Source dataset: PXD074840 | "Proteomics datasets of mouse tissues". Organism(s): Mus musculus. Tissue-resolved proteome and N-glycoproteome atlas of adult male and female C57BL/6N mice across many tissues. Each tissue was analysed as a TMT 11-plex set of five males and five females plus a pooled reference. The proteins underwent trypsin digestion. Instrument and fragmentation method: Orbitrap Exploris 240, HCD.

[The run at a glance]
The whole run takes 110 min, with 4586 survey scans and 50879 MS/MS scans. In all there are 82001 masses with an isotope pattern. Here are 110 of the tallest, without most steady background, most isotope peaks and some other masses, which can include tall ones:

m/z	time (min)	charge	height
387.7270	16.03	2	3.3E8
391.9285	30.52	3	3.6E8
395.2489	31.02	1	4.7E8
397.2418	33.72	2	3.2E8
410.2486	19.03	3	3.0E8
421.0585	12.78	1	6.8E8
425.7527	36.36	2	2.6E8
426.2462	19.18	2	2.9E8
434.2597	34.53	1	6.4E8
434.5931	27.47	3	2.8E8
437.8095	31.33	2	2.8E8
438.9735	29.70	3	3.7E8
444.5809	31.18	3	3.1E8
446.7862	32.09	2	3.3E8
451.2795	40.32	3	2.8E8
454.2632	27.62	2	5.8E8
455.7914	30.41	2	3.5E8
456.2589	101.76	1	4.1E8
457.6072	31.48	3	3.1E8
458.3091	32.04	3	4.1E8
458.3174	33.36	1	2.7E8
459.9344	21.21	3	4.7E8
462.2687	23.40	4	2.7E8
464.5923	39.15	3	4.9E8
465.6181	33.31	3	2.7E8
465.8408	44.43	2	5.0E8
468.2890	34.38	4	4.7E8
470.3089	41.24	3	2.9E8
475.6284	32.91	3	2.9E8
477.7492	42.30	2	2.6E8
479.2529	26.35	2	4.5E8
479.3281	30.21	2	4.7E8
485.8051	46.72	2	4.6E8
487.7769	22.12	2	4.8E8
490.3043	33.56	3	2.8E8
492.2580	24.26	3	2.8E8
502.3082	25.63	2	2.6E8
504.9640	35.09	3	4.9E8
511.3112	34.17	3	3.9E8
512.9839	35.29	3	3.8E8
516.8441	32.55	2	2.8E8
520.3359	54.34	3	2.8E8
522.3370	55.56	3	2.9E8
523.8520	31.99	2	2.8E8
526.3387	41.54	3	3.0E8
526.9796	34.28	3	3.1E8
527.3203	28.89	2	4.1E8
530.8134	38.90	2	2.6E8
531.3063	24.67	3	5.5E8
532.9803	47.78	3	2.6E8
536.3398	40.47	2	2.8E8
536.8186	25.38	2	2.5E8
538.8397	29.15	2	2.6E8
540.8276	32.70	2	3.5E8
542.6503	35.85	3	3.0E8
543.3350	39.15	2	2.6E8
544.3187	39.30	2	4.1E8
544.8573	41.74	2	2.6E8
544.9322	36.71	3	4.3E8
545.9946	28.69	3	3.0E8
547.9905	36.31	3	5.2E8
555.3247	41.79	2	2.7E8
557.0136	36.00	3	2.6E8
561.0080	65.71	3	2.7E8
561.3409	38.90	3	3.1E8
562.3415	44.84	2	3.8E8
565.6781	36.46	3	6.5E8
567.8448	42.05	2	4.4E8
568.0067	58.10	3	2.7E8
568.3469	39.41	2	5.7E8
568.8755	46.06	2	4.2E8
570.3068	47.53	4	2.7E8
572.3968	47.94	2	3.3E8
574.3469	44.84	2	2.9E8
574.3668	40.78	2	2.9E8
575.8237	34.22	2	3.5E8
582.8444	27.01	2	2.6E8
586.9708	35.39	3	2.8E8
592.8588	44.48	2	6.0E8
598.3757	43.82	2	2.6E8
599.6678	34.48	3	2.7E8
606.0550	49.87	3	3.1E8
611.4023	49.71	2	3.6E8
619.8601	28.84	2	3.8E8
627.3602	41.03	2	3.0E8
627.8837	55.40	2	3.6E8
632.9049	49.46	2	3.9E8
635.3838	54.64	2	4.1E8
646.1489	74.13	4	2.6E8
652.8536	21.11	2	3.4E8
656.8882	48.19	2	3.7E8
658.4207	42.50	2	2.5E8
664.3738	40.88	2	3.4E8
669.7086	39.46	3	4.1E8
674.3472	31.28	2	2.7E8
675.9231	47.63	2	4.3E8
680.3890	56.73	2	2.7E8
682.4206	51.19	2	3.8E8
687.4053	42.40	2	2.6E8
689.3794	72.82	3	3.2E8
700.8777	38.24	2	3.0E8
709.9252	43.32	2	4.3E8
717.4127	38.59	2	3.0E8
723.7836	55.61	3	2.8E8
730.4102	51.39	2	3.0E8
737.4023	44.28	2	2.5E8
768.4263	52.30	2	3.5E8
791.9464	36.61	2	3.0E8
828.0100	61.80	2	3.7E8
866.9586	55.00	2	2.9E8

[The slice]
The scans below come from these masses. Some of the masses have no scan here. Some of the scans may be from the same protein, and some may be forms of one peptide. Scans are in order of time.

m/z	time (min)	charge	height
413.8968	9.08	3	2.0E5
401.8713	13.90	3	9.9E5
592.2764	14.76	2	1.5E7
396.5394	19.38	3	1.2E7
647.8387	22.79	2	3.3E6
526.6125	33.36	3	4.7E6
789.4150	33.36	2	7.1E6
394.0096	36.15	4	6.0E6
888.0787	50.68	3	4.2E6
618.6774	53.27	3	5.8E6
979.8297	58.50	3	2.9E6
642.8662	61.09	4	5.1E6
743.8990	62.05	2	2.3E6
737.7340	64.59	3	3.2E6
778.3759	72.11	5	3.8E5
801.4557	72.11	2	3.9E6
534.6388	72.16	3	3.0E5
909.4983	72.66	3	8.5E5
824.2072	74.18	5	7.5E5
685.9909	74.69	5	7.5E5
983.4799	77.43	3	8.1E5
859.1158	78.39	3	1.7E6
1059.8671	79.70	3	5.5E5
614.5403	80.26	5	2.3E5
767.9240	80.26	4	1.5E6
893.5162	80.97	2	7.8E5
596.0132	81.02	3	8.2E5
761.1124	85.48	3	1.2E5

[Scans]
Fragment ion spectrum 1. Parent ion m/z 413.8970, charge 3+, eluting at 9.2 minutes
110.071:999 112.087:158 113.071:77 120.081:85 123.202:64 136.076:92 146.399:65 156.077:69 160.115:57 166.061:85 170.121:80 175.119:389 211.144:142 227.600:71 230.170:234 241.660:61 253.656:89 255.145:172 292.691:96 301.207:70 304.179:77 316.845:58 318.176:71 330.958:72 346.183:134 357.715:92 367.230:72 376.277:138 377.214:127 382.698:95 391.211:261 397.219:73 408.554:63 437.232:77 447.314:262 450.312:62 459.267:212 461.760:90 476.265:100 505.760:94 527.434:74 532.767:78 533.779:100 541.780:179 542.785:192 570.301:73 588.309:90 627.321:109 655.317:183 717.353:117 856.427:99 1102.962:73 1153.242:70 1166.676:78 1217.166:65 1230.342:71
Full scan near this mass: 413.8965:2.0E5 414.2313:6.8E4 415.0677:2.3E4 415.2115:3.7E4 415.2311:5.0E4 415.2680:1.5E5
Best match: (tmt)-HREEIGNR
Confidence: near certain, 99%
Source protein: G-rich sequence factor 1 (Grsf1, Q8C5Q4)
Annotated peaks: y1 at 175.12; y3 at 346.18; y4 at 459.27; y5 at 588.31; y6 at 717.35; y7^2+ at 437.23; b1 at 367.23; b4^2+ at 391.21; b6^2+ at 476.27; y5-18 at 570.30; y7-17 at 856.43; b2-17^2+ at 253.66; b3-17^2+ at 318.18; b4-17^2+ at 382.70; H immonium at 110.07; R-17 immonium at 112.09; intact tag at 230.17

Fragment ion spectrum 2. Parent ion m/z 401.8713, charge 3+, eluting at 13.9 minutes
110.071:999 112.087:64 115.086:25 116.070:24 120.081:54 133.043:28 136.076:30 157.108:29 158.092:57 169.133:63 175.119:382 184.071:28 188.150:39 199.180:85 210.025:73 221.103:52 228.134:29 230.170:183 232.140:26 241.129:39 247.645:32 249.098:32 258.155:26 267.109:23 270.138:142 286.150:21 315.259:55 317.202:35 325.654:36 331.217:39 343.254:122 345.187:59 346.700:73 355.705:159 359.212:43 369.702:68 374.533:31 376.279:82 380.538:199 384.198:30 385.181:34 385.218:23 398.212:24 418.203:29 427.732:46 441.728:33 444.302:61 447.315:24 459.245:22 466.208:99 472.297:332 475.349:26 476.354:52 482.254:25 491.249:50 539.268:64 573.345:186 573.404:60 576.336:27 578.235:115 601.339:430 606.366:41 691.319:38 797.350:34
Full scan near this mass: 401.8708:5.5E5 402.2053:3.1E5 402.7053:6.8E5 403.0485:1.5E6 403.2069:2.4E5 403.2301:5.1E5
Best match: (tmt)-IEEHGSM(ox)R
Confidence: near certain, 99%
Source protein: Major urinary protein 3 (Mup3, P04939) (or a close relative)
Annotated peaks: y1 at 175.12; y4 at 466.21; b1 at 343.25; b2 at 472.30; b3 at 601.34; b4^2+ at 369.70; b5^2+ at 398.21; b6^2+ at 441.73; y1-18 at 157.11; y1-17 at 158.09; y2-64 at 258.16; y3-64 at 345.19; y5-64 at 539.27; y7-64 at 797.35; a1 at 315.26; a2 at 444.30; a3 at 573.35; precursor-64^3+ at 380.54; EH-18 internal at 249.10; EH internal at 267.11; H immonium at 110.07; R-17 immonium at 112.09; intact tag at 230.17

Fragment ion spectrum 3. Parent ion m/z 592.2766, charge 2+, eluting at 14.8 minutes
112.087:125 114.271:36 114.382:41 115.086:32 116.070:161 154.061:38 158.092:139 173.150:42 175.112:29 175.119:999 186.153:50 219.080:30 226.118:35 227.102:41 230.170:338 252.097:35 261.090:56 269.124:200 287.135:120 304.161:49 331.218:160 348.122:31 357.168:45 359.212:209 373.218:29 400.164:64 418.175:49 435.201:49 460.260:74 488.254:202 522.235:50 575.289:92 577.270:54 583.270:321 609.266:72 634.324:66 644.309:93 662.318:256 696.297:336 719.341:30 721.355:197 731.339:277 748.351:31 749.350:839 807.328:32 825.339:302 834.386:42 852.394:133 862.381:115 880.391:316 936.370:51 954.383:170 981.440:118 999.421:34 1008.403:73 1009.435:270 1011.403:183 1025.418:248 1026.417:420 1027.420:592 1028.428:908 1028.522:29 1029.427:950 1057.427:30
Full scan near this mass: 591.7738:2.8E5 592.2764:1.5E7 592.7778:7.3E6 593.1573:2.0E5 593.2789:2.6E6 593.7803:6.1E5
Best match: (tmt)-EESSSMER
Confidence: near certain, 99%
Source protein: Major urinary protein 3 (Mup3, P04939)
Annotated peaks: y1 at 175.12; y2 at 304.16; y3 at 435.20; y4 at 522.24; y5 at 609.27; y6 at 696.30; y7 at 825.34; b1 at 359.21; b2 at 488.25; b3 at 575.29; b4 at 662.32; b5 at 749.35; b6 at 880.39; b7 at 1009.44; y1-17 at 158.09; y2-17 at 287.14; y3-17 at 418.18; y7-18 at 807.33; b4-18 at 644.31; b5-18 at 731.34; b6-18 at 862.38; a1 at 331.22; a2 at 460.26; a4 at 634.32; a5 at 721.36; a6 at 852.39; a7 at 981.44; precursor-18^2+ at 583.27; SM internal at 219.08; ME internal at 261.09; SME internal at 348.12; R-17 immonium at 112.09; intact tag at 230.17

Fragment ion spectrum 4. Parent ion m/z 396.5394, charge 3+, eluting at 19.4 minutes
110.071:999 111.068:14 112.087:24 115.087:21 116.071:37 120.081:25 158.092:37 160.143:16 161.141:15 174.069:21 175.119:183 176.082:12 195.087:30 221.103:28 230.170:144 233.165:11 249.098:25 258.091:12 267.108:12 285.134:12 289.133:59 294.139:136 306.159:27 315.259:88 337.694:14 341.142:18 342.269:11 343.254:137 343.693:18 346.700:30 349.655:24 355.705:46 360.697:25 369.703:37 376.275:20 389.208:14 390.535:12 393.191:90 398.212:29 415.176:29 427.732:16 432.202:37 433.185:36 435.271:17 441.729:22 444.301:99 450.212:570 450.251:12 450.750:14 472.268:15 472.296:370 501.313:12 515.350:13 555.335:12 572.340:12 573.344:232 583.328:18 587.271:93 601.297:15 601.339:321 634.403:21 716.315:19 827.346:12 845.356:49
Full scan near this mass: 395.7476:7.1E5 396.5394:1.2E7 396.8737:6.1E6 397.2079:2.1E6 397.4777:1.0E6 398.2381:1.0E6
Against scan 2, this peptide measures about 16.00 Da lighter. The peaks in common include that scan's b1, b2, b3, b4^2+, b5^2+, b6^2+ and y1. Moved by the same mass: that scan's y4 to 450.21.
Best match: (tmt)-IEEHGSMR
Confidence: near certain, 99%
Source protein: Major urinary protein 3 (Mup3, P04939) (or a close relative)
Annotated peaks: y1 at 175.12; y2 at 306.16; y3 at 393.19; y4 at 450.21; y5 at 587.27; y5^2+ at 294.14; y6 at 716.32; y7 at 845.36; b1 at 343.25; b2 at 472.30; b3 at 601.34; b4^2+ at 369.70; b5^2+ at 398.21; b6^2+ at 441.73; y1-17 at 158.09; y2-17 at 289.13; y4-18 at 432.20; y4-17 at 433.19; y5-18^2+ at 285.13; y6-18^2+ at 349.66; y7-18 at 827.35; b3-18 at 583.33; b4-18^2+ at 360.70; b5-18^2+ at 389.21; a1 at 315.26; a2 at 444.30; a3 at 573.34; precursor-18^3+ at 390.54; HG internal at 195.09; EH-18 internal at 249.10; EH internal at 267.11; H immonium at 110.07; R-17 immonium at 112.09; intact tag at 230.17

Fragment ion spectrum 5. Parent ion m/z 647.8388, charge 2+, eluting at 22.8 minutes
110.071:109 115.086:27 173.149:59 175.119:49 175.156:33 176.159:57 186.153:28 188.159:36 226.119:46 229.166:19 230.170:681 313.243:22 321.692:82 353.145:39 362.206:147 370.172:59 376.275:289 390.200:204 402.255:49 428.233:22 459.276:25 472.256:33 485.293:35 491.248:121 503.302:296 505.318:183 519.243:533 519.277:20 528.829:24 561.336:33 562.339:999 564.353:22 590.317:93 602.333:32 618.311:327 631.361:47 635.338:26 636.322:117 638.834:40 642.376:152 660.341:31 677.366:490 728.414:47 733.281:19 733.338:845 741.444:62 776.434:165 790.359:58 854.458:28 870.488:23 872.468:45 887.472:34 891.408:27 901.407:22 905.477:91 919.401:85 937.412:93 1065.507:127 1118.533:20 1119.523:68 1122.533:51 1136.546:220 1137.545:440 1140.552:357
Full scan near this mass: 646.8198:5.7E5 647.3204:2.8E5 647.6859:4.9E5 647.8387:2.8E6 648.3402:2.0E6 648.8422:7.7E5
Best match: none found

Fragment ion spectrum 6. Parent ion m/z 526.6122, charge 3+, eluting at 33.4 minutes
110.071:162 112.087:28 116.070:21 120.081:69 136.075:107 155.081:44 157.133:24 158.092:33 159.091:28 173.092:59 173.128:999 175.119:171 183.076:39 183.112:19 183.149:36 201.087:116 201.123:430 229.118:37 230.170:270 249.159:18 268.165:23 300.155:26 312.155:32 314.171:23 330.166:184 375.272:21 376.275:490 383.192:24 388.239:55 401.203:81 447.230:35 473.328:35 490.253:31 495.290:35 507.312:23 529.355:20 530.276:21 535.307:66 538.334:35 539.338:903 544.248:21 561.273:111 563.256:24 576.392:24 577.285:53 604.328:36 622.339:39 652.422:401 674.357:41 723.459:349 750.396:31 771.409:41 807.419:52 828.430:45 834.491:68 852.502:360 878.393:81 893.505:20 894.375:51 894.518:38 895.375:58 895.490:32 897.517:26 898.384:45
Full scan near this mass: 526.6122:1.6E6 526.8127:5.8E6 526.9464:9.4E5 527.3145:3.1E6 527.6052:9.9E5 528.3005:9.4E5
Best match: (tmt)-ASFSQGPINSANR
Confidence: very likely, 90%
Source protein: Acyl-protein thioesterase 1 (Lypla1, P97823)
Annotated peaks: y1 at 175.12; y4 at 447.23; y5 at 561.27; y6 at 674.36; y7 at 771.41; y8 at 828.43; b2 at 388.24; b3 at 535.31; b4 at 622.34; b5 at 750.40; b6 at 807.42; y1-17 at 158.09; y5-17 at 544.25; b4-18 at 604.33; a3 at 507.31; R-17 immonium at 112.09; F immonium at 120.08; intact tag at 230.17

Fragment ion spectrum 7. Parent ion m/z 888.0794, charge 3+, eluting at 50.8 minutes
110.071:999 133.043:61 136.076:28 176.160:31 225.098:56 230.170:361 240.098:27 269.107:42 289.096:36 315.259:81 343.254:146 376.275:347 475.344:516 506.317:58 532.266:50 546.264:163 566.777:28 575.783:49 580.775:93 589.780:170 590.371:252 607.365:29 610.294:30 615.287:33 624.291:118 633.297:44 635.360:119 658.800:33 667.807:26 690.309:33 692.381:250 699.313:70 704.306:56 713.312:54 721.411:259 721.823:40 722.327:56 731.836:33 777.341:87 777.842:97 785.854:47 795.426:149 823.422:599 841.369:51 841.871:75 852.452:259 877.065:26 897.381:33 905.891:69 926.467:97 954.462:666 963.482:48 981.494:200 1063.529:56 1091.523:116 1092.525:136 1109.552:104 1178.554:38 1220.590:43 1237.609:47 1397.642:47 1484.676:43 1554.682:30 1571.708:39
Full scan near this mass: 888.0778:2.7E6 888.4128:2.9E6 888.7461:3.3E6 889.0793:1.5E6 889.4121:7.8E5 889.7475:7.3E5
Best match: (tmt)-IYEGMMHSSC(cam)QQEMMDVK(tmt)
Confidence: near certain, 99%
Source protein: Acyl-protein thioesterase 1 (Lypla1, P97823)
Annotated peaks: y1 at 376.28; y2 at 475.34; y3 at 590.37; y4 at 721.41; y5 at 852.45; y6 at 981.49; y7 at 1109.55; y8 at 1237.61; y9 at 1397.64; y10 at 1484.68; y11 at 1571.71; b1 at 343.25; b2 at 506.32; b3 at 635.36; b4 at 692.38; b5 at 823.42; b6 at 954.46; b7 at 1091.52; b7^2+ at 546.26; b8 at 1178.55; b8^2+ at 589.78; b9^2+ at 633.30; b10^2+ at 713.31; b11^2+ at 777.34; b12^2+ at 841.37; b13^2+ at 905.89; y6-18 at 963.48; y7-17 at 1092.53; y8-17 at 1220.59; y11-17 at 1554.68; y11-17^2+ at 777.84; b8-18^2+ at 580.78; b9-18^2+ at 624.29; b10-18^2+ at 704.31; b13-17^2+ at 897.38; a1 at 315.26; a3 at 607.37; a5 at 795.43; a6 at 926.47; a7 at 1063.53; HS internal at 225.10; MH internal at 269.11; C(cam)Q internal at 289.10; H immonium at 110.07; C(cam) immonium at 133.04; Y immonium at 136.08; intact tag at 230.17; b12^2+ isotope at 841.87

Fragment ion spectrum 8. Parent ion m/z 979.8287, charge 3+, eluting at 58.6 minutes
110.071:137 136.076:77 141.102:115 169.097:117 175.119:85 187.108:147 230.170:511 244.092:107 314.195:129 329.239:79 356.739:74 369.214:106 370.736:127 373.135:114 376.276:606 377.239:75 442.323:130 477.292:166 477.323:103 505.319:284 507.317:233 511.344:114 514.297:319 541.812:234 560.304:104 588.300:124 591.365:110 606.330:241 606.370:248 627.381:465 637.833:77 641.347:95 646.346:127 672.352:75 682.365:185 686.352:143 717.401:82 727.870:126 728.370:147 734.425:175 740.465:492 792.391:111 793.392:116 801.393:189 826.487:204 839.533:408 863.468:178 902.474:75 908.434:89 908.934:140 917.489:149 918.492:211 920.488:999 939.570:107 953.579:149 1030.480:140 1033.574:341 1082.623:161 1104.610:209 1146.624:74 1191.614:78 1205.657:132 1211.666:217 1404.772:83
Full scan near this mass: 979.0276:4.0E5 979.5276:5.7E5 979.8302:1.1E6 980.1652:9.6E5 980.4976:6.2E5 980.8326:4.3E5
Best match: (tmt)-FHLIVNEEC(cam)TEMTAIGEQTEK(tmt)
Confidence: near certain, 99%
Source protein: Major urinary protein 3 (Mup3, P04939)
Annotated peaks: y1 at 376.28; y2 at 505.32; y3 at 606.37; y4 at 734.43; y5 at 863.47; y6 at 920.49; y7 at 1033.57; y8 at 1104.61; y9 at 1205.66; b1 at 377.24; b2 at 514.30; b3 at 627.38; b3^2+ at 314.20; b4 at 740.47; b4^2+ at 370.74; b5 at 839.53; b6 at 953.58; b6^2+ at 477.29; b7 at 1082.62; b7^2+ at 541.81; b8 at 1211.67; b8^2+ at 606.33; b9^2+ at 686.35; b11^2+ at 801.39; y4-17 at 717.40; y6-18 at 902.47; b10-18^2+ at 727.87; b11-18^2+ at 792.39; b13-18^2+ at 908.43; b13-17^2+ at 908.93; NE internal at 244.09; NEE internal at 373.14; H immonium at 110.07; intact tag at 230.17; b10-18^2+ isotope at 728.37

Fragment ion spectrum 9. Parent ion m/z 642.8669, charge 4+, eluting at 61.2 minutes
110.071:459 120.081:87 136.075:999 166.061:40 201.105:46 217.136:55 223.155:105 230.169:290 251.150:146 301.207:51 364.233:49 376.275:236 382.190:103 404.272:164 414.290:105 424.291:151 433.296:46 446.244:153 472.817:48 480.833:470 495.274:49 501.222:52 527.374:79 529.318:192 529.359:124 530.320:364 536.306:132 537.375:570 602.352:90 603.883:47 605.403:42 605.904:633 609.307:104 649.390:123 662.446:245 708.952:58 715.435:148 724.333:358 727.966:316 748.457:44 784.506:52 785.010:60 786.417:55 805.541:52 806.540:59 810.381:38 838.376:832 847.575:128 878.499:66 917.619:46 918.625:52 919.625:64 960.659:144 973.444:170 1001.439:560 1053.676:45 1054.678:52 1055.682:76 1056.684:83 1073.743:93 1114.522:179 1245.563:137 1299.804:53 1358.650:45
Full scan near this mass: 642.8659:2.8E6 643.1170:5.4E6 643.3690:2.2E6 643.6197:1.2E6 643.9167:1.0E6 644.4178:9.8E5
Best match: (tmt)-TDYDNYIMIHLINK(tmt)K(tmt)
Confidence: near certain, 99%
Source protein: Major urinary protein 3 (Mup3, P04939) (or a close relative)
Annotated peaks: y1 at 376.28; y3 at 847.58; y3^2+ at 424.29; y4 at 960.66; y4^2+ at 480.83; y5 at 1073.74; y5^2+ at 537.38; y6^2+ at 605.90; y6^3+ at 404.27; y7^2+ at 662.45; y8^2+ at 727.97; y9^2+ at 784.51; b2 at 446.24; b3 at 609.31; b4 at 724.33; b5 at 838.38; b6 at 1001.44; b7 at 1114.52; b8 at 1245.56; b9 at 1358.65; a5 at 810.38; a6 at 973.44; IH-28 internal at 223.16; IH internal at 251.15; IHL internal at 364.23; MIH internal at 382.19; IMIH internal at 495.27; H immonium at 110.07; Y immonium at 136.08; intact tag at 230.17; y9^2+ isotope at 785.01
Looks chimeric with: (tmt)-ALMGLYNGQVLC(cam)K(tmt) [z=3] - b2 at 414.29; y2 at 536.31; b4 at 602.35; y3 at 649.39; b5 at 715.44; y4 at 748.46; b6 at 878.50

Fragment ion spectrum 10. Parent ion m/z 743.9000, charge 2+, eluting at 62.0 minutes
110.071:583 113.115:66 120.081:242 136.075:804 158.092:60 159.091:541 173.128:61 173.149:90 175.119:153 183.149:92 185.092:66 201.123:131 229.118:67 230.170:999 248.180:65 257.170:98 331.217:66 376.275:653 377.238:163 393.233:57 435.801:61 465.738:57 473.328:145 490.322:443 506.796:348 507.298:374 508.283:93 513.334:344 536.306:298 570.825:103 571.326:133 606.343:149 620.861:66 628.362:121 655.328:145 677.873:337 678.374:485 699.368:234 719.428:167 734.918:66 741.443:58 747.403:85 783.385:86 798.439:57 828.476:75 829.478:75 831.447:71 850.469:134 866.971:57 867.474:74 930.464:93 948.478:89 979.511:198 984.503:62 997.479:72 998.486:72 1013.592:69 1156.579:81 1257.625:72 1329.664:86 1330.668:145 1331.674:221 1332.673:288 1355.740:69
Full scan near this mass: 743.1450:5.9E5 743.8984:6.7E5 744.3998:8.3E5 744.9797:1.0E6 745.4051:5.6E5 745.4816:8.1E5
Best match: (tmt)-TFQLMELYGR
Confidence: near certain, 99%
Source protein: Major urinary protein 3 (Mup3, P04939) (or a close relative)
Annotated peaks: y1 at 175.12; y4 at 508.28; y9 at 1156.58; b1 at 331.22; b3 at 606.34; b4 at 719.43; b5 at 850.47; b6 at 979.51; y1-17 at 158.09; F immonium at 120.08; Y immonium at 136.08; intact tag at 230.17

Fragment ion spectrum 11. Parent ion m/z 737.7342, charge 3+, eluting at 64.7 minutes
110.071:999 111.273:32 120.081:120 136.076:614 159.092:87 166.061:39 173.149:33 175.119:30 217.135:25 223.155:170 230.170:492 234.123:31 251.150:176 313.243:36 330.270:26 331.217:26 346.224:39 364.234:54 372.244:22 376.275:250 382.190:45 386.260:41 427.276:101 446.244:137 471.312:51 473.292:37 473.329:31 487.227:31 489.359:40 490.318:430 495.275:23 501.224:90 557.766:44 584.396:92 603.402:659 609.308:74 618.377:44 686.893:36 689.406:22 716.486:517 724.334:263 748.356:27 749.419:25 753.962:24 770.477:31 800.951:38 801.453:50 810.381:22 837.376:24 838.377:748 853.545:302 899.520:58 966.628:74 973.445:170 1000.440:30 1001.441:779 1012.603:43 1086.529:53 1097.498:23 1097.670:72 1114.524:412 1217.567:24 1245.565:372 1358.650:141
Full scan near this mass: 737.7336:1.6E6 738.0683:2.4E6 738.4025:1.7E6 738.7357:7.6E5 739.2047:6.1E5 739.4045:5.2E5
Against scan 9, this peptide measures about 357.26 Da lighter. The peaks in common include scan 9's b3, b4, b5, b6, b7, b8, b9 and y1. Shifted by that mass, divided by the ion's charge: that scan's y3 to 490.32 (y2 here), y4 to 603.40 (y3 here), y5 to 716.49 (y4 here), y6^2+ to 427.28 (y5^2+ here).
Best match: (tmt)-TDYDNYIMIHLINK(tmt)
Confidence: near certain, 99%
Source protein: Major urinary protein 3 (Mup3, P04939) (or a close relative)
Annotated peaks: y1 at 376.28; y2 at 490.32; y3 at 603.40; y4 at 716.49; y5 at 853.55; y5^2+ at 427.28; y6 at 966.63; y7 at 1097.67; b1 at 331.22; b2 at 446.24; b3 at 609.31; b4 at 724.33; b5 at 838.38; b6 at 1001.44; b7 at 1114.52; b8 at 1245.57; b9 at 1358.65; b10^2+ at 748.36; y2-17 at 473.29; b7-17 at 1097.50; a5 at 810.38; a6 at 973.45; a7 at 1086.53; a8 at 1217.57; IH-28 internal at 223.16; IH internal at 251.15; IHL internal at 364.23; MIH internal at 382.19; IMIH internal at 495.28; H immonium at 110.07; Y immonium at 136.08; intact tag at 230.17

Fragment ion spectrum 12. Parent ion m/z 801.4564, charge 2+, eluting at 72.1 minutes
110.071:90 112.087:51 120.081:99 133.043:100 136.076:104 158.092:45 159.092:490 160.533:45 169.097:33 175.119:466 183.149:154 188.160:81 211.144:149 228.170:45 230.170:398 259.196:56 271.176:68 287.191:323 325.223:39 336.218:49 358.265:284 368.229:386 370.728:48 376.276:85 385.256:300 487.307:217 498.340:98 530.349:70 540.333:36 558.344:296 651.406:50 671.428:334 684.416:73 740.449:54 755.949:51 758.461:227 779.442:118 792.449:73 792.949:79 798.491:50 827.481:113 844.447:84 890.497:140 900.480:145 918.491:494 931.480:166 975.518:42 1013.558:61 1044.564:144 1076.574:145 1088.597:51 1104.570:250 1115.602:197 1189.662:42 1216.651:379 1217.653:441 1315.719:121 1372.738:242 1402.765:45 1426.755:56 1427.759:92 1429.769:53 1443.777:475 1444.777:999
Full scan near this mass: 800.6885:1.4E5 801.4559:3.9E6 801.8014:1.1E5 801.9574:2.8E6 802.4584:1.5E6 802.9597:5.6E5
Best match: (tmt)-GVTALSC(cam)WLPLR
Confidence: near certain, 99%
Source protein: Acyl-protein thioesterase 1 (Lypla1, P97823)
Annotated peaks: y1 at 175.12; y3 at 385.26; y4 at 498.34; y5 at 684.42; y6 at 844.45; y7 at 931.48; y8 at 1044.56; y9 at 1115.60; y10 at 1216.65; y11 at 1315.72; b1 at 287.19; b3 at 487.31; b4 at 558.34; b5 at 671.43; b6 at 758.46; b7 at 918.49; b8 at 1104.57; b9 at 1217.65; y1-17 at 158.09; y2-17 at 271.18; y3-17 at 368.23; b4-18 at 540.33; b6-18 at 740.45; b7-18 at 900.48; a1 at 259.20; a2 at 358.27; a4 at 530.35; a7 at 890.50; a8 at 1076.57; a9 at 1189.66; precursor-18^2+ at 792.45; LP-28 internal at 183.15; LP internal at 211.14; R-17 immonium at 112.09; C(cam) immonium at 133.04; W immonium at 159.09; intact tag at 230.17; precursor-18^2+ isotope at 792.95

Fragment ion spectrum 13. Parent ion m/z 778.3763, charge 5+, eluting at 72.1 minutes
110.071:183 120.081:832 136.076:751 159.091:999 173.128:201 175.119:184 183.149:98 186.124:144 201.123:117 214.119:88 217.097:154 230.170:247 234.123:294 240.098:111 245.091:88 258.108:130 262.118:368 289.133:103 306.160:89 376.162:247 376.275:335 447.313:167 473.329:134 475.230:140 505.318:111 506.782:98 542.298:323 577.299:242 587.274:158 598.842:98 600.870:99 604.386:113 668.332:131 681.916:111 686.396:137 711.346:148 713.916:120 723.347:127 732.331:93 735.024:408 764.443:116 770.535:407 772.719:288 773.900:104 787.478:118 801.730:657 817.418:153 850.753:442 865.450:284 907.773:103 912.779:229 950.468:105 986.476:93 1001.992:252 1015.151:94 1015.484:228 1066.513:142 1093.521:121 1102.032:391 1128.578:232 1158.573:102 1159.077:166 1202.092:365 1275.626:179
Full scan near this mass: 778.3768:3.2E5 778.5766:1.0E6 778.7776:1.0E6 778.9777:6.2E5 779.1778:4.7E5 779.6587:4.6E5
Compared with scan 4, this peptide measures about 2700.25 Da heavier. Recurring here: scan 4's y1, y2 and y5.
Best match: NFNVEQISGYWFSIAEASDEREK(tmt)IEEHGSMR
Confidence: near certain, 99%
Source protein: a variant or close relative of Major urinary protein 3 (Mup3, P04939)
Annotated peaks: y1 at 175.12; y2 at 306.16; y5 at 587.27; y12^2+ at 865.45; y12^3+ at 577.30; y15^2+ at 1001.99; y15^3+ at 668.33; y16^2+ at 1066.51; y16^3+ at 711.35; y17^2+ at 1102.03; y17^3+ at 735.02; y18^2+ at 1158.57; y18^3+ at 772.72; y19^2+ at 1202.09; y19^3+ at 801.73; y20^2+ at 1275.63; y20^3+ at 850.75; y21^3+ at 912.78; b2 at 262.12; b3 at 376.16; b4 at 475.23; b6 at 732.33; y2-17 at 289.13; y4-17^2+ at 217.10; y17-17^2+ at 1093.52; b2-17 at 245.09; a2 at 234.12; IS-28 internal at 173.13; NV-28 internal at 186.12; IS internal at 201.12; NV internal at 214.12; EQ-18 internal at 240.10; EQ internal at 258.11; H immonium at 110.07; F immonium at 120.08; Y immonium at 136.08; W immonium at 159.09; intact tag at 230.17; y18^2+ isotope at 1159.08

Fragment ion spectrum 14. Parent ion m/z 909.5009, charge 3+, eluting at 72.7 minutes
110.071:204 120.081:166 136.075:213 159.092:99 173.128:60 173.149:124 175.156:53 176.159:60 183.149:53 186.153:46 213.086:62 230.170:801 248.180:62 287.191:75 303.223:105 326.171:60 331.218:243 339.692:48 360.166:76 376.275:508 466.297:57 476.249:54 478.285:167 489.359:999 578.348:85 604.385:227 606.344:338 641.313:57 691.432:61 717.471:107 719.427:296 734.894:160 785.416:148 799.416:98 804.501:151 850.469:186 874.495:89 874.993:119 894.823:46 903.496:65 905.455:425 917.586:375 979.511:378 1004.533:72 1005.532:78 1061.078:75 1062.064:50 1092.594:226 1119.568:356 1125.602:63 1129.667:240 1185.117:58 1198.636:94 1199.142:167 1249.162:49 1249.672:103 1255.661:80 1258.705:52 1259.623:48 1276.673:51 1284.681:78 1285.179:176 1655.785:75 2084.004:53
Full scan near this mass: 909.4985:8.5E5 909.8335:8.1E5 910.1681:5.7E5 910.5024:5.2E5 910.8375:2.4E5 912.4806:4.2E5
Compared with scan 10, this peptide measures about 1239.70 Da heavier. The peaks in common include that scan's b1, b3, b4, b5 and b6.
Best match: (tmt)-TFQLMELYGREPDLSLDIK(tmt)
Confidence: near certain, 99%
Source protein: Major urinary protein 3 (Mup3, P04939)
Annotated peaks: y1 at 376.28; y2 at 489.36; y3 at 604.39; y4 at 717.47; y5 at 804.50; y6 at 917.59; y8 at 1129.67; y9 at 1258.71; y13^2+ at 874.50; y15^2+ at 1004.53; y16^2+ at 1061.08; y18^2+ at 1198.64; b1 at 331.22; b2 at 478.29; b3 at 606.34; b4 at 719.43; b5 at 850.47; b6 at 979.51; b7 at 1092.59; b8 at 1255.66; b10^2+ at 734.89; b11^2+ at 799.42; b13^2+ at 905.46; b16^2+ at 1062.06; b17^2+ at 1119.57; a1 at 303.22; a3 at 578.35; a4 at 691.43; precursor-18^3+ at 903.50; PD internal at 213.09; PDL internal at 326.17; PDLSLD internal at 641.31; F immonium at 120.08; Y immonium at 136.08; intact tag at 230.17; y13^2+ isotope at 874.99; y18^2+ isotope at 1199.14

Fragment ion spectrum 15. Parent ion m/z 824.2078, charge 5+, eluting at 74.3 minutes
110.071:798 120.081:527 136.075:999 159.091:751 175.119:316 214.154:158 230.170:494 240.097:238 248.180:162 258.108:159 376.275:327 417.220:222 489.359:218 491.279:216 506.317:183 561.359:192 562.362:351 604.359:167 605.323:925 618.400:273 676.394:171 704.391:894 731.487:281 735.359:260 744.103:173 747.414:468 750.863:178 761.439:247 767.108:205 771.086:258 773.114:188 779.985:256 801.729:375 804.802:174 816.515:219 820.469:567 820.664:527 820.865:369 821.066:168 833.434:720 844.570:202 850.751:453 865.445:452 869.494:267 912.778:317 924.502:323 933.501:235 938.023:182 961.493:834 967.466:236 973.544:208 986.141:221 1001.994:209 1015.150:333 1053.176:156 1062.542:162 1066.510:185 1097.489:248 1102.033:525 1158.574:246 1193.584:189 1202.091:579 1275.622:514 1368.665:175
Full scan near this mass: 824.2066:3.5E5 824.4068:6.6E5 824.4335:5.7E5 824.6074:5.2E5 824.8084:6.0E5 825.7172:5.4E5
Relative to scan 13, this peptide measures about 229.16 Da heavier. Recurring here: that scan's y16^2+, y17^2+, y18^2+, y19^2+, y19^3+, y20^2+, y20^3+ and y21^3+. Shifted by that mass: scan 13's b2 to 491.28, b3 to 605.32, b4 to 704.39, b6 to 961.49.
Best match: (tmt)-NFNVEQISGYWFSIAEASDEREK(tmt)IEEHGSMR
Confidence: near certain, 99%
Source protein: a variant or close relative of Major urinary protein 3 (Mup3, P04939)
Annotated peaks: y1 at 175.12; y12^2+ at 865.45; y15^2+ at 1001.99; y16^2+ at 1066.51; y17^2+ at 1102.03; y18^2+ at 1158.57; y19^2+ at 1202.09; y19^3+ at 801.73; y20^2+ at 1275.62; y20^3+ at 850.75; y21^2+ at 1368.67; y21^3+ at 912.78; y23^3+ at 986.14; y24^3+ at 1015.15; b2 at 491.28; b3 at 605.32; b4 at 704.39; b5 at 833.43; b6 at 961.49; y19-17^2+ at 1193.58; a4 at 676.39; a6 at 933.50; EQ-18 internal at 240.10; EQ internal at 258.11; H immonium at 110.07; F immonium at 120.08; Y immonium at 136.08; W immonium at 159.09; intact tag at 230.17

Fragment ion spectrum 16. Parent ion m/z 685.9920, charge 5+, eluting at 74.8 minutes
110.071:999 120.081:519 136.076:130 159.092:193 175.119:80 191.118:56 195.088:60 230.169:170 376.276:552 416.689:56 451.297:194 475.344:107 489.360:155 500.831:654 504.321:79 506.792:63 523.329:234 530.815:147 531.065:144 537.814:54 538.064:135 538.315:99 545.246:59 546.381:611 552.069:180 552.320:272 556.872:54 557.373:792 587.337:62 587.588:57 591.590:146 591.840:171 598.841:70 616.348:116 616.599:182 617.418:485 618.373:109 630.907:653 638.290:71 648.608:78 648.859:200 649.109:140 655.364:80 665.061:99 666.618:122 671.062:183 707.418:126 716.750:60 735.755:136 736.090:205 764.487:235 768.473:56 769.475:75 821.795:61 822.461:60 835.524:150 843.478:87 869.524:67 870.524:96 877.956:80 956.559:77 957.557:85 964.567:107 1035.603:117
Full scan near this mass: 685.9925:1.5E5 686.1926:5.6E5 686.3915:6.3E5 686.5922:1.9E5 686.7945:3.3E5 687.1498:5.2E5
Best match: (tmt)-K(tmt)ATAAVIFLHGLGDTGHGWAEAFAGIK(tmt)
Confidence: near certain, 99%
Source protein: Acyl-protein thioesterase 1 (Lypla1, P97823)
Annotated peaks: y1 at 376.28; y2 at 489.36; y3 at 546.38; y4 at 617.42; y5 at 764.49; y6 at 835.52; y7 at 964.57; y8 at 1035.60; b5^2+ at 451.30; b6^2+ at 500.83; b7^2+ at 557.37; b8^2+ at 630.91; b10^3+ at 504.32; b11^3+ at 523.33; b14^3+ at 618.37; b16^3+ at 671.06; b17^3+ at 716.75; b18^3+ at 735.76; HG internal at 195.09; H immonium at 110.07; F immonium at 120.08; W immonium at 159.09; intact tag at 230.17; b18^3+ isotope at 736.09

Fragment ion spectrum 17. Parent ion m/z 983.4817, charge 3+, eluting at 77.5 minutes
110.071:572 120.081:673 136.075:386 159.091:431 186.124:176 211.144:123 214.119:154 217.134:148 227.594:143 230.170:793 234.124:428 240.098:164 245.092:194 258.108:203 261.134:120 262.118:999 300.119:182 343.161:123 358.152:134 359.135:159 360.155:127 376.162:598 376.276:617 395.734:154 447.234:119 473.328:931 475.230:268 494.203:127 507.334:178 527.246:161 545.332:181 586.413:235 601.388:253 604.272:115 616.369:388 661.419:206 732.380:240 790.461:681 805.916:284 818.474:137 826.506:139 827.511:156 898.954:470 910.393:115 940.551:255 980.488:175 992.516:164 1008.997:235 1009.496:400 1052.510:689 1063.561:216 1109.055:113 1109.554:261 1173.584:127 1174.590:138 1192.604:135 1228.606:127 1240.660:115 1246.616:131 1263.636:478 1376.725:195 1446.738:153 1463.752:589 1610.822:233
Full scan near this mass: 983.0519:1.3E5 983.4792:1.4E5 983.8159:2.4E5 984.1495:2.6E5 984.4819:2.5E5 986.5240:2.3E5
Against scan 13, the neutral mass is about 939.42 Da lighter. The peaks in common include scan 13's b2, b3 and b4. Shifted by that mass, divided by the ion's charge: scan 13's y12^2+ to 395.73 (y4^2+ here), y19^2+ to 732.38 (y11^2+ here), y20^2+ to 805.92 (y12^2+ here).
Best match: NFNVEQISGYWFSIAEASDEREK(tmt)
Confidence: near certain, 99%
Source protein: a variant or close relative of Major urinary protein 3 (Mup3, P04939)
Annotated peaks: y1 at 376.28; y3 at 661.42; y4 at 790.46; y4^2+ at 395.73; y6 at 992.52; y7 at 1063.56; y8 at 1192.60; y9 at 1263.64; y10 at 1376.73; y11 at 1463.75; y11^2+ at 732.38; y12 at 1610.82; y12^2+ at 805.92; y13^2+ at 898.95; y14^2+ at 980.49; y15^2+ at 1009.00; y16^2+ at 1052.51; y17^2+ at 1109.06; b2 at 262.12; b3 at 376.16; b4 at 475.23; b5 at 604.27; y8-18 at 1174.59; y9-17 at 1246.62; y11-17 at 1446.74; y19-18^2+ at 1228.61; b2-17 at 245.09; b3-18 at 358.15; b3-17 at 359.14; a2 at 234.12; a4 at 447.23; NV-28 internal at 186.12; NV internal at 214.12; EQ-18 internal at 240.10; EQ internal at 258.11; NVE internal at 343.16; SGYW internal at 494.20; F immonium at 120.08; Y immonium at 136.08; W immonium at 159.09; intact tag at 230.17; y15^2+ isotope at 1009.50; y17^2+ isotope at 1109.55

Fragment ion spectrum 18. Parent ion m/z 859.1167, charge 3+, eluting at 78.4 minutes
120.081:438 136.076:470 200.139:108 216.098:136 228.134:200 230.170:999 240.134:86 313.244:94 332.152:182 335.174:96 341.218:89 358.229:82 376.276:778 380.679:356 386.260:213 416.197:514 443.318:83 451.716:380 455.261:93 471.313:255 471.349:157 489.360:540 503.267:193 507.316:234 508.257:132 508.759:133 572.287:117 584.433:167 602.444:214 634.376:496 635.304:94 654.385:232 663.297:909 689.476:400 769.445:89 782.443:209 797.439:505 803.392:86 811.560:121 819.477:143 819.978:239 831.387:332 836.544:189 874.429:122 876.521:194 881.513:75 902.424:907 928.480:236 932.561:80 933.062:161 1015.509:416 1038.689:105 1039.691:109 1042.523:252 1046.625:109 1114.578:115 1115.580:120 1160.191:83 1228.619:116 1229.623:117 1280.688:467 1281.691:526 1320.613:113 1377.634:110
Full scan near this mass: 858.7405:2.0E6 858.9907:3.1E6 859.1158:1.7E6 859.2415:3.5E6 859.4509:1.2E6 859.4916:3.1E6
Best match: (tmt)-AGIYYMNYDGFNTFSILK(tmt)
Confidence: near certain, 99%
Source protein: Major urinary protein 3 (Mup3, P04939)
Annotated peaks: y1 at 376.28; y2 at 489.36; y3 at 602.44; y4 at 689.48; y5 at 836.54; b2 at 358.23; b3 at 471.31; b4 at 634.38; b5 at 797.44; b6 at 928.48; b7 at 1042.52; b9 at 1320.61; b10 at 1377.63; y2-18 at 471.35; y3-18 at 584.43; a3 at 443.32; a5 at 769.45; F immonium at 120.08; Y immonium at 136.08; intact tag at 230.17
Looks chimeric with: (tmt)-SGEC(cam)PAALVGGINLLLK(tmt)PNTSVQFMK(tmt) [z=4] - b3 at 503.27; y2 at 507.32; y3 at 654.39; b4 at 663.30; y4 at 782.44; b6 at 831.39; y5 at 881.51; b7 at 902.42; b8 at 1015.51; b9 at 1114.58; b11 at 1228.62; y9 at 1280.69

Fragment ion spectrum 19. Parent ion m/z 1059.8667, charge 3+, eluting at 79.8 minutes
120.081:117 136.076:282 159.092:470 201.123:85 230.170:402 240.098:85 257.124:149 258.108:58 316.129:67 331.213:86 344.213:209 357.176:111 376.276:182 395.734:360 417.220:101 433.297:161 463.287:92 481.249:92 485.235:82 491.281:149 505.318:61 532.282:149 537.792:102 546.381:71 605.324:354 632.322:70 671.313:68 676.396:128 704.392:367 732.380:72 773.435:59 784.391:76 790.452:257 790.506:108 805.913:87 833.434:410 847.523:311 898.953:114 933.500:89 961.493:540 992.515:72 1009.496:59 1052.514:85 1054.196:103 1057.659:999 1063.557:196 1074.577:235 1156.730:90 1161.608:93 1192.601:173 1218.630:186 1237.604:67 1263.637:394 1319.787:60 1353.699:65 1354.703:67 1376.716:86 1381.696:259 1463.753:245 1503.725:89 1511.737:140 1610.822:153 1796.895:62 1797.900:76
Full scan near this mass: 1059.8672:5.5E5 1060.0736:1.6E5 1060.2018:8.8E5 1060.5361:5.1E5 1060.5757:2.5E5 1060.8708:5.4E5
Against scan 17, the neutral mass is about 229.15 Da heavier. Recurring here: scan 17's y9, y10, y11, y11^2+, y12, y12^2+, y13^2+ and y16^2+. Shifted by that mass: that scan's b2 to 491.28, b3 to 605.32, b4 to 704.39, b5 to 833.43.
Best match: (tmt)-NFNVEQISGYWFSIAEASDEREK(tmt)
Confidence: near certain, 99%
Source protein: a variant or close relative of Major urinary protein 3 (Mup3, P04939)
Annotated peaks: y1 at 376.28; y2 at 505.32; y3^2+ at 331.21; y4^2+ at 395.73; y6 at 992.52; y7 at 1063.56; y7^2+ at 532.28; y8 at 1192.60; y9 at 1263.64; y9^2+ at 632.32; y10 at 1376.72; y11 at 1463.75; y11^2+ at 732.38; y12 at 1610.82; y12^2+ at 805.91; y13 at 1796.90; y13^2+ at 898.95; y16^2+ at 1052.51; y19^2+ at 1237.60; b1 at 344.21; b2 at 491.28; b3 at 605.32; b4 at 704.39; b5 at 833.43; b6 at 961.49; b7 at 1074.58; b8 at 1161.61; b9 at 1218.63; b10 at 1381.70; y4-17 at 773.44; a2 at 463.29; a4 at 676.40; a6 at 933.50; a10 at 1353.70; precursor-17^3+ at 1054.20; IS internal at 201.12; EQ-18 internal at 240.10; EQ internal at 258.11; VEQ internal at 357.18; F immonium at 120.08; Y immonium at 136.08; W immonium at 159.09; intact tag at 230.17; a10 isotope at 1354.70; y13 isotope at 1797.90

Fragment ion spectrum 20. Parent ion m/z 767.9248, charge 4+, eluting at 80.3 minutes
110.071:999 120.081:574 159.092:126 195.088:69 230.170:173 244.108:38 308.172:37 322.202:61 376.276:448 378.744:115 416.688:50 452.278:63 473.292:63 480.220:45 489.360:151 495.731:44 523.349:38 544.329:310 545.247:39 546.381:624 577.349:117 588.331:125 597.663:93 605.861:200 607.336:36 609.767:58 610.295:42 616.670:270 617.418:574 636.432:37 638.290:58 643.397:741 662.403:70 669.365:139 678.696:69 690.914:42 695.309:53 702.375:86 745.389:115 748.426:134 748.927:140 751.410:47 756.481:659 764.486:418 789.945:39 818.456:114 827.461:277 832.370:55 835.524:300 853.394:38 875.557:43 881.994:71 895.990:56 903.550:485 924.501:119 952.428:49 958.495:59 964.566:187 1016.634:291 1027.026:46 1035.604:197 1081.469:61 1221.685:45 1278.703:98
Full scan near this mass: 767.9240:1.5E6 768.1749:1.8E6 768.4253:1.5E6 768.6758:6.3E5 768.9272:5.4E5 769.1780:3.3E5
Relative to scan 16, this peptide measures about 357.25 Da lighter. Shared peaks include that scan's y1, y2, y3, y4, y5, y6, y7 and y8. Shifted by that mass, divided by the ion's charge: that scan's b17^3+ to 597.66 (b16^3+ here), b18^3+ to 616.67 (b17^3+ here).
Best match: (tmt)-ATAAVIFLHGLGDTGHGWAEAFAGIK(tmt)
Confidence: near certain, 99%
Source protein: Acyl-protein thioesterase 1 (Lypla1, P97823)
Annotated peaks: y1 at 376.28; y2 at 489.36; y3 at 546.38; y4 at 617.42; y5 at 764.49; y6 at 835.52; y7 at 964.57; y8 at 1035.60; y9 at 1221.69; y10 at 1278.70; y17^2+ at 958.50; y18^2+ at 1027.03; b3 at 473.29; b4 at 544.33; b5 at 643.40; b6 at 756.48; b7 at 903.55; b8 at 1016.63; b9^2+ at 577.35; b10^2+ at 605.86; b11^2+ at 662.40; b12^2+ at 690.91; b13^2+ at 748.43; b15^2+ at 827.46; b16^2+ at 895.99; b16^3+ at 597.66; b17^2+ at 924.50; b17^3+ at 616.67; b18^3+ at 678.70; b19^3+ at 702.38; b20^3+ at 745.39; b14-18^2+ at 789.95; b15-18^2+ at 818.46; a7 at 875.56; HG internal at 195.09; GW internal at 244.11; LHG internal at 308.17; H immonium at 110.07; F immonium at 120.08; W immonium at 159.09; intact tag at 230.17; b13^2+ isotope at 748.93

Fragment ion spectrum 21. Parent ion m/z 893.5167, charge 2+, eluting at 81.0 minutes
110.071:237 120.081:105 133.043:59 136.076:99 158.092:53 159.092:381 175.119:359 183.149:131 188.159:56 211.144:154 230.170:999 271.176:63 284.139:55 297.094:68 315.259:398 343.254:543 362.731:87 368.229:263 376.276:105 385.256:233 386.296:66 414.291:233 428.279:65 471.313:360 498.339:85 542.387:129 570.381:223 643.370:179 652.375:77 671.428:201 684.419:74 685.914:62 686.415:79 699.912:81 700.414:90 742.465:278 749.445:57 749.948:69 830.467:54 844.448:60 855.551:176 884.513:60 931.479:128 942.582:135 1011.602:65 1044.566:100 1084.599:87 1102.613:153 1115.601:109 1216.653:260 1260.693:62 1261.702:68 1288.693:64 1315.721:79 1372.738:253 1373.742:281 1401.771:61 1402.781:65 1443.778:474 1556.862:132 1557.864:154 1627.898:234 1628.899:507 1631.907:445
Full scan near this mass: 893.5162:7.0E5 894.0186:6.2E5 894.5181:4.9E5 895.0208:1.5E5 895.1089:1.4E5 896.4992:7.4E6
Compared with scan 12, this peptide measures about 184.12 Da heavier. Recurring here: that scan's y4, y5, y6, y7, y8, y9, y10 and y11. Shifted by that mass: that scan's b1 to 471.31 (b3 here), b3 to 671.43 (b5 here), b4 to 742.47 (b6 here), b5 to 855.55 (b7 here), b6 to 942.58 (b8 here).
Best match: (tmt)-LAGVTALSC(cam)WLPLR
Confidence: near certain, 99%
Source protein: Acyl-protein thioesterase 1 (Lypla1, P97823)
Annotated peaks: y1 at 175.12; y3 at 385.26; y4 at 498.34; y5 at 684.42; y6 at 844.45; y7 at 931.48; y8 at 1044.57; y9 at 1115.60; y10 at 1216.65; y11 at 1315.72; y12 at 1372.74; y13 at 1443.78; b1 at 343.25; b2 at 414.29; b3 at 471.31; b4 at 570.38; b5 at 671.43; b6 at 742.47; b7 at 855.55; b8 at 942.58; b9 at 1102.61; b10 at 1288.69; b11 at 1401.77; y1-17 at 158.09; y2-17 at 271.18; y3-17 at 368.23; b9-18 at 1084.60; a1 at 315.26; a2 at 386.30; a4 at 542.39; a10 at 1260.69; precursor-18^2+ at 884.51; LP-28 internal at 183.15; LP internal at 211.14; C(cam) immonium at 133.04; W immonium at 159.09; intact tag at 230.17; a10 isotope at 1261.70; y12 isotope at 1373.74; b11 isotope at 1402.78

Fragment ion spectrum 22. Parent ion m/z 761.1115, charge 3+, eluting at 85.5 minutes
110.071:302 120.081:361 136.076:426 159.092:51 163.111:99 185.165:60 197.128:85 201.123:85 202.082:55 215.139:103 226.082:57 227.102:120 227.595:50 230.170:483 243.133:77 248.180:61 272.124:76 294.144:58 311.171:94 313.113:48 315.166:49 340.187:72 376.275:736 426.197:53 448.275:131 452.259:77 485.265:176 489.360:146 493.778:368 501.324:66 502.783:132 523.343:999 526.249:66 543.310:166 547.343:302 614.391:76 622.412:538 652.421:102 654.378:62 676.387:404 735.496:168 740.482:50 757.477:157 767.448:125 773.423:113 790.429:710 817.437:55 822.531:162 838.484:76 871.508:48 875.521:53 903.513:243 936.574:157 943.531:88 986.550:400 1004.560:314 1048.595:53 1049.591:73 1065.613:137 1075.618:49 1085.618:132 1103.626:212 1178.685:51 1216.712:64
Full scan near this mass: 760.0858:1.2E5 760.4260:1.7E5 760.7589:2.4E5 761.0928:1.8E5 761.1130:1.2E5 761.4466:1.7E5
Best match: (tmt)-AFVENITVLENSLVFK(tmt)
Confidence: near certain, 99%
Source protein: Major urinary protein 3 (Mup3, P04939)
Annotated peaks: y1 at 376.28; y2 at 523.34; y3 at 622.41; y4 at 735.50; y5 at 822.53; y6 at 936.57; y7 at 1065.61; b2 at 448.28; b3 at 547.34; b4 at 676.39; b5 at 790.43; b6 at 903.51; b7 at 1004.56; b8 at 1103.63; b9 at 1216.71; y7-17 at 1048.60; b7-18 at 986.55; b8-18 at 1085.62; a6 at 875.52; IT-18 internal at 197.13; TV internal at 201.12; NS internal at 202.08; IT internal at 215.14; LE internal at 243.13; NSL internal at 315.17; F immonium at 120.08; intact tag at 230.17

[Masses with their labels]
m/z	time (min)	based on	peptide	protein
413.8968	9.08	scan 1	(tmt)-HREEIGNR	Grsf1
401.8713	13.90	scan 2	(tmt)-IEEHGSM(ox)R	Mup3 (or a close relative)
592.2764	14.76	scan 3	(tmt)-EESSSMER	Mup3
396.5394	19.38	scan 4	(tmt)-IEEHGSMR	Mup3 (or a close relative)
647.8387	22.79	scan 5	not assigned	-
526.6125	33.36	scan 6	(tmt)-ASFSQGPINSANR	Lypla1
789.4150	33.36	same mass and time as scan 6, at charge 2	(tmt)-ASFSQGPINSANR	Lypla1
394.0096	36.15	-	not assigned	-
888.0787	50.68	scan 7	(tmt)-IYEGMMHSSC(cam)QQEMMDVK(tmt)	Lypla1
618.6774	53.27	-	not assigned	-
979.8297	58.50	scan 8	(tmt)-FHLIVNEEC(cam)TEMTAIGEQTEK(tmt)	Mup3
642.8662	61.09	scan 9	(tmt)-TDYDNYIMIHLINK(tmt)K(tmt)	Mup3 (or a close relative)
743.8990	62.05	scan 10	(tmt)-TFQLMELYGR	Mup3 (or a close relative)
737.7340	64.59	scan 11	(tmt)-TDYDNYIMIHLINK(tmt)	Mup3 (or a close relative)
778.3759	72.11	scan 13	NFNVEQISGYWFSIAEASDEREK(tmt)IEEHGSMR	a variant or close relative of Mup3
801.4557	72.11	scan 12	(tmt)-GVTALSC(cam)WLPLR	Lypla1
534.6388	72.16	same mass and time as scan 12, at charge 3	(tmt)-GVTALSC(cam)WLPLR	Lypla1
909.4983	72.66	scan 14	(tmt)-TFQLMELYGREPDLSLDIK(tmt)	Mup3
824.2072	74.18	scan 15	(tmt)-NFNVEQISGYWFSIAEASDEREK(tmt)IEEHGSMR	a variant or close relative of Mup3
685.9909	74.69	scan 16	(tmt)-K(tmt)ATAAVIFLHGLGDTGHGWAEAFAGIK(tmt)	Lypla1
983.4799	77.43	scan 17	NFNVEQISGYWFSIAEASDEREK(tmt)	a variant or close relative of Mup3
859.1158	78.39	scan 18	(tmt)-AGIYYMNYDGFNTFSILK(tmt)	Mup3
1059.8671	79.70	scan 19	(tmt)-NFNVEQISGYWFSIAEASDEREK(tmt)	a variant or close relative of Mup3
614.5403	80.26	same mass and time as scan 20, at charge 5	(tmt)-ATAAVIFLHGLGDTGHGWAEAFAGIK(tmt)	Lypla1
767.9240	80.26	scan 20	(tmt)-ATAAVIFLHGLGDTGHGWAEAFAGIK(tmt)	Lypla1
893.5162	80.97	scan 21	(tmt)-LAGVTALSC(cam)WLPLR	Lypla1
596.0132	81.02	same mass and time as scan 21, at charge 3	(tmt)-LAGVTALSC(cam)WLPLR	Lypla1
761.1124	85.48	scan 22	(tmt)-AFVENITVLENSLVFK(tmt)	Mup3

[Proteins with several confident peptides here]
- Scans 2, 3, 4, 8, 9, 10, 11, 13, 14, 15, 17, 18, 19 and 22: 11 peptides of Major urinary protein 3 (Mup3, P04939) or of its close relatives.
- Scans 6, 7, 12, 16, 20 and 21: 6 peptides of Acyl-protein thioesterase 1 (Lypla1, P97823). These scans cover residues 19-45, 136-162 and 202-219 of its 230 residues.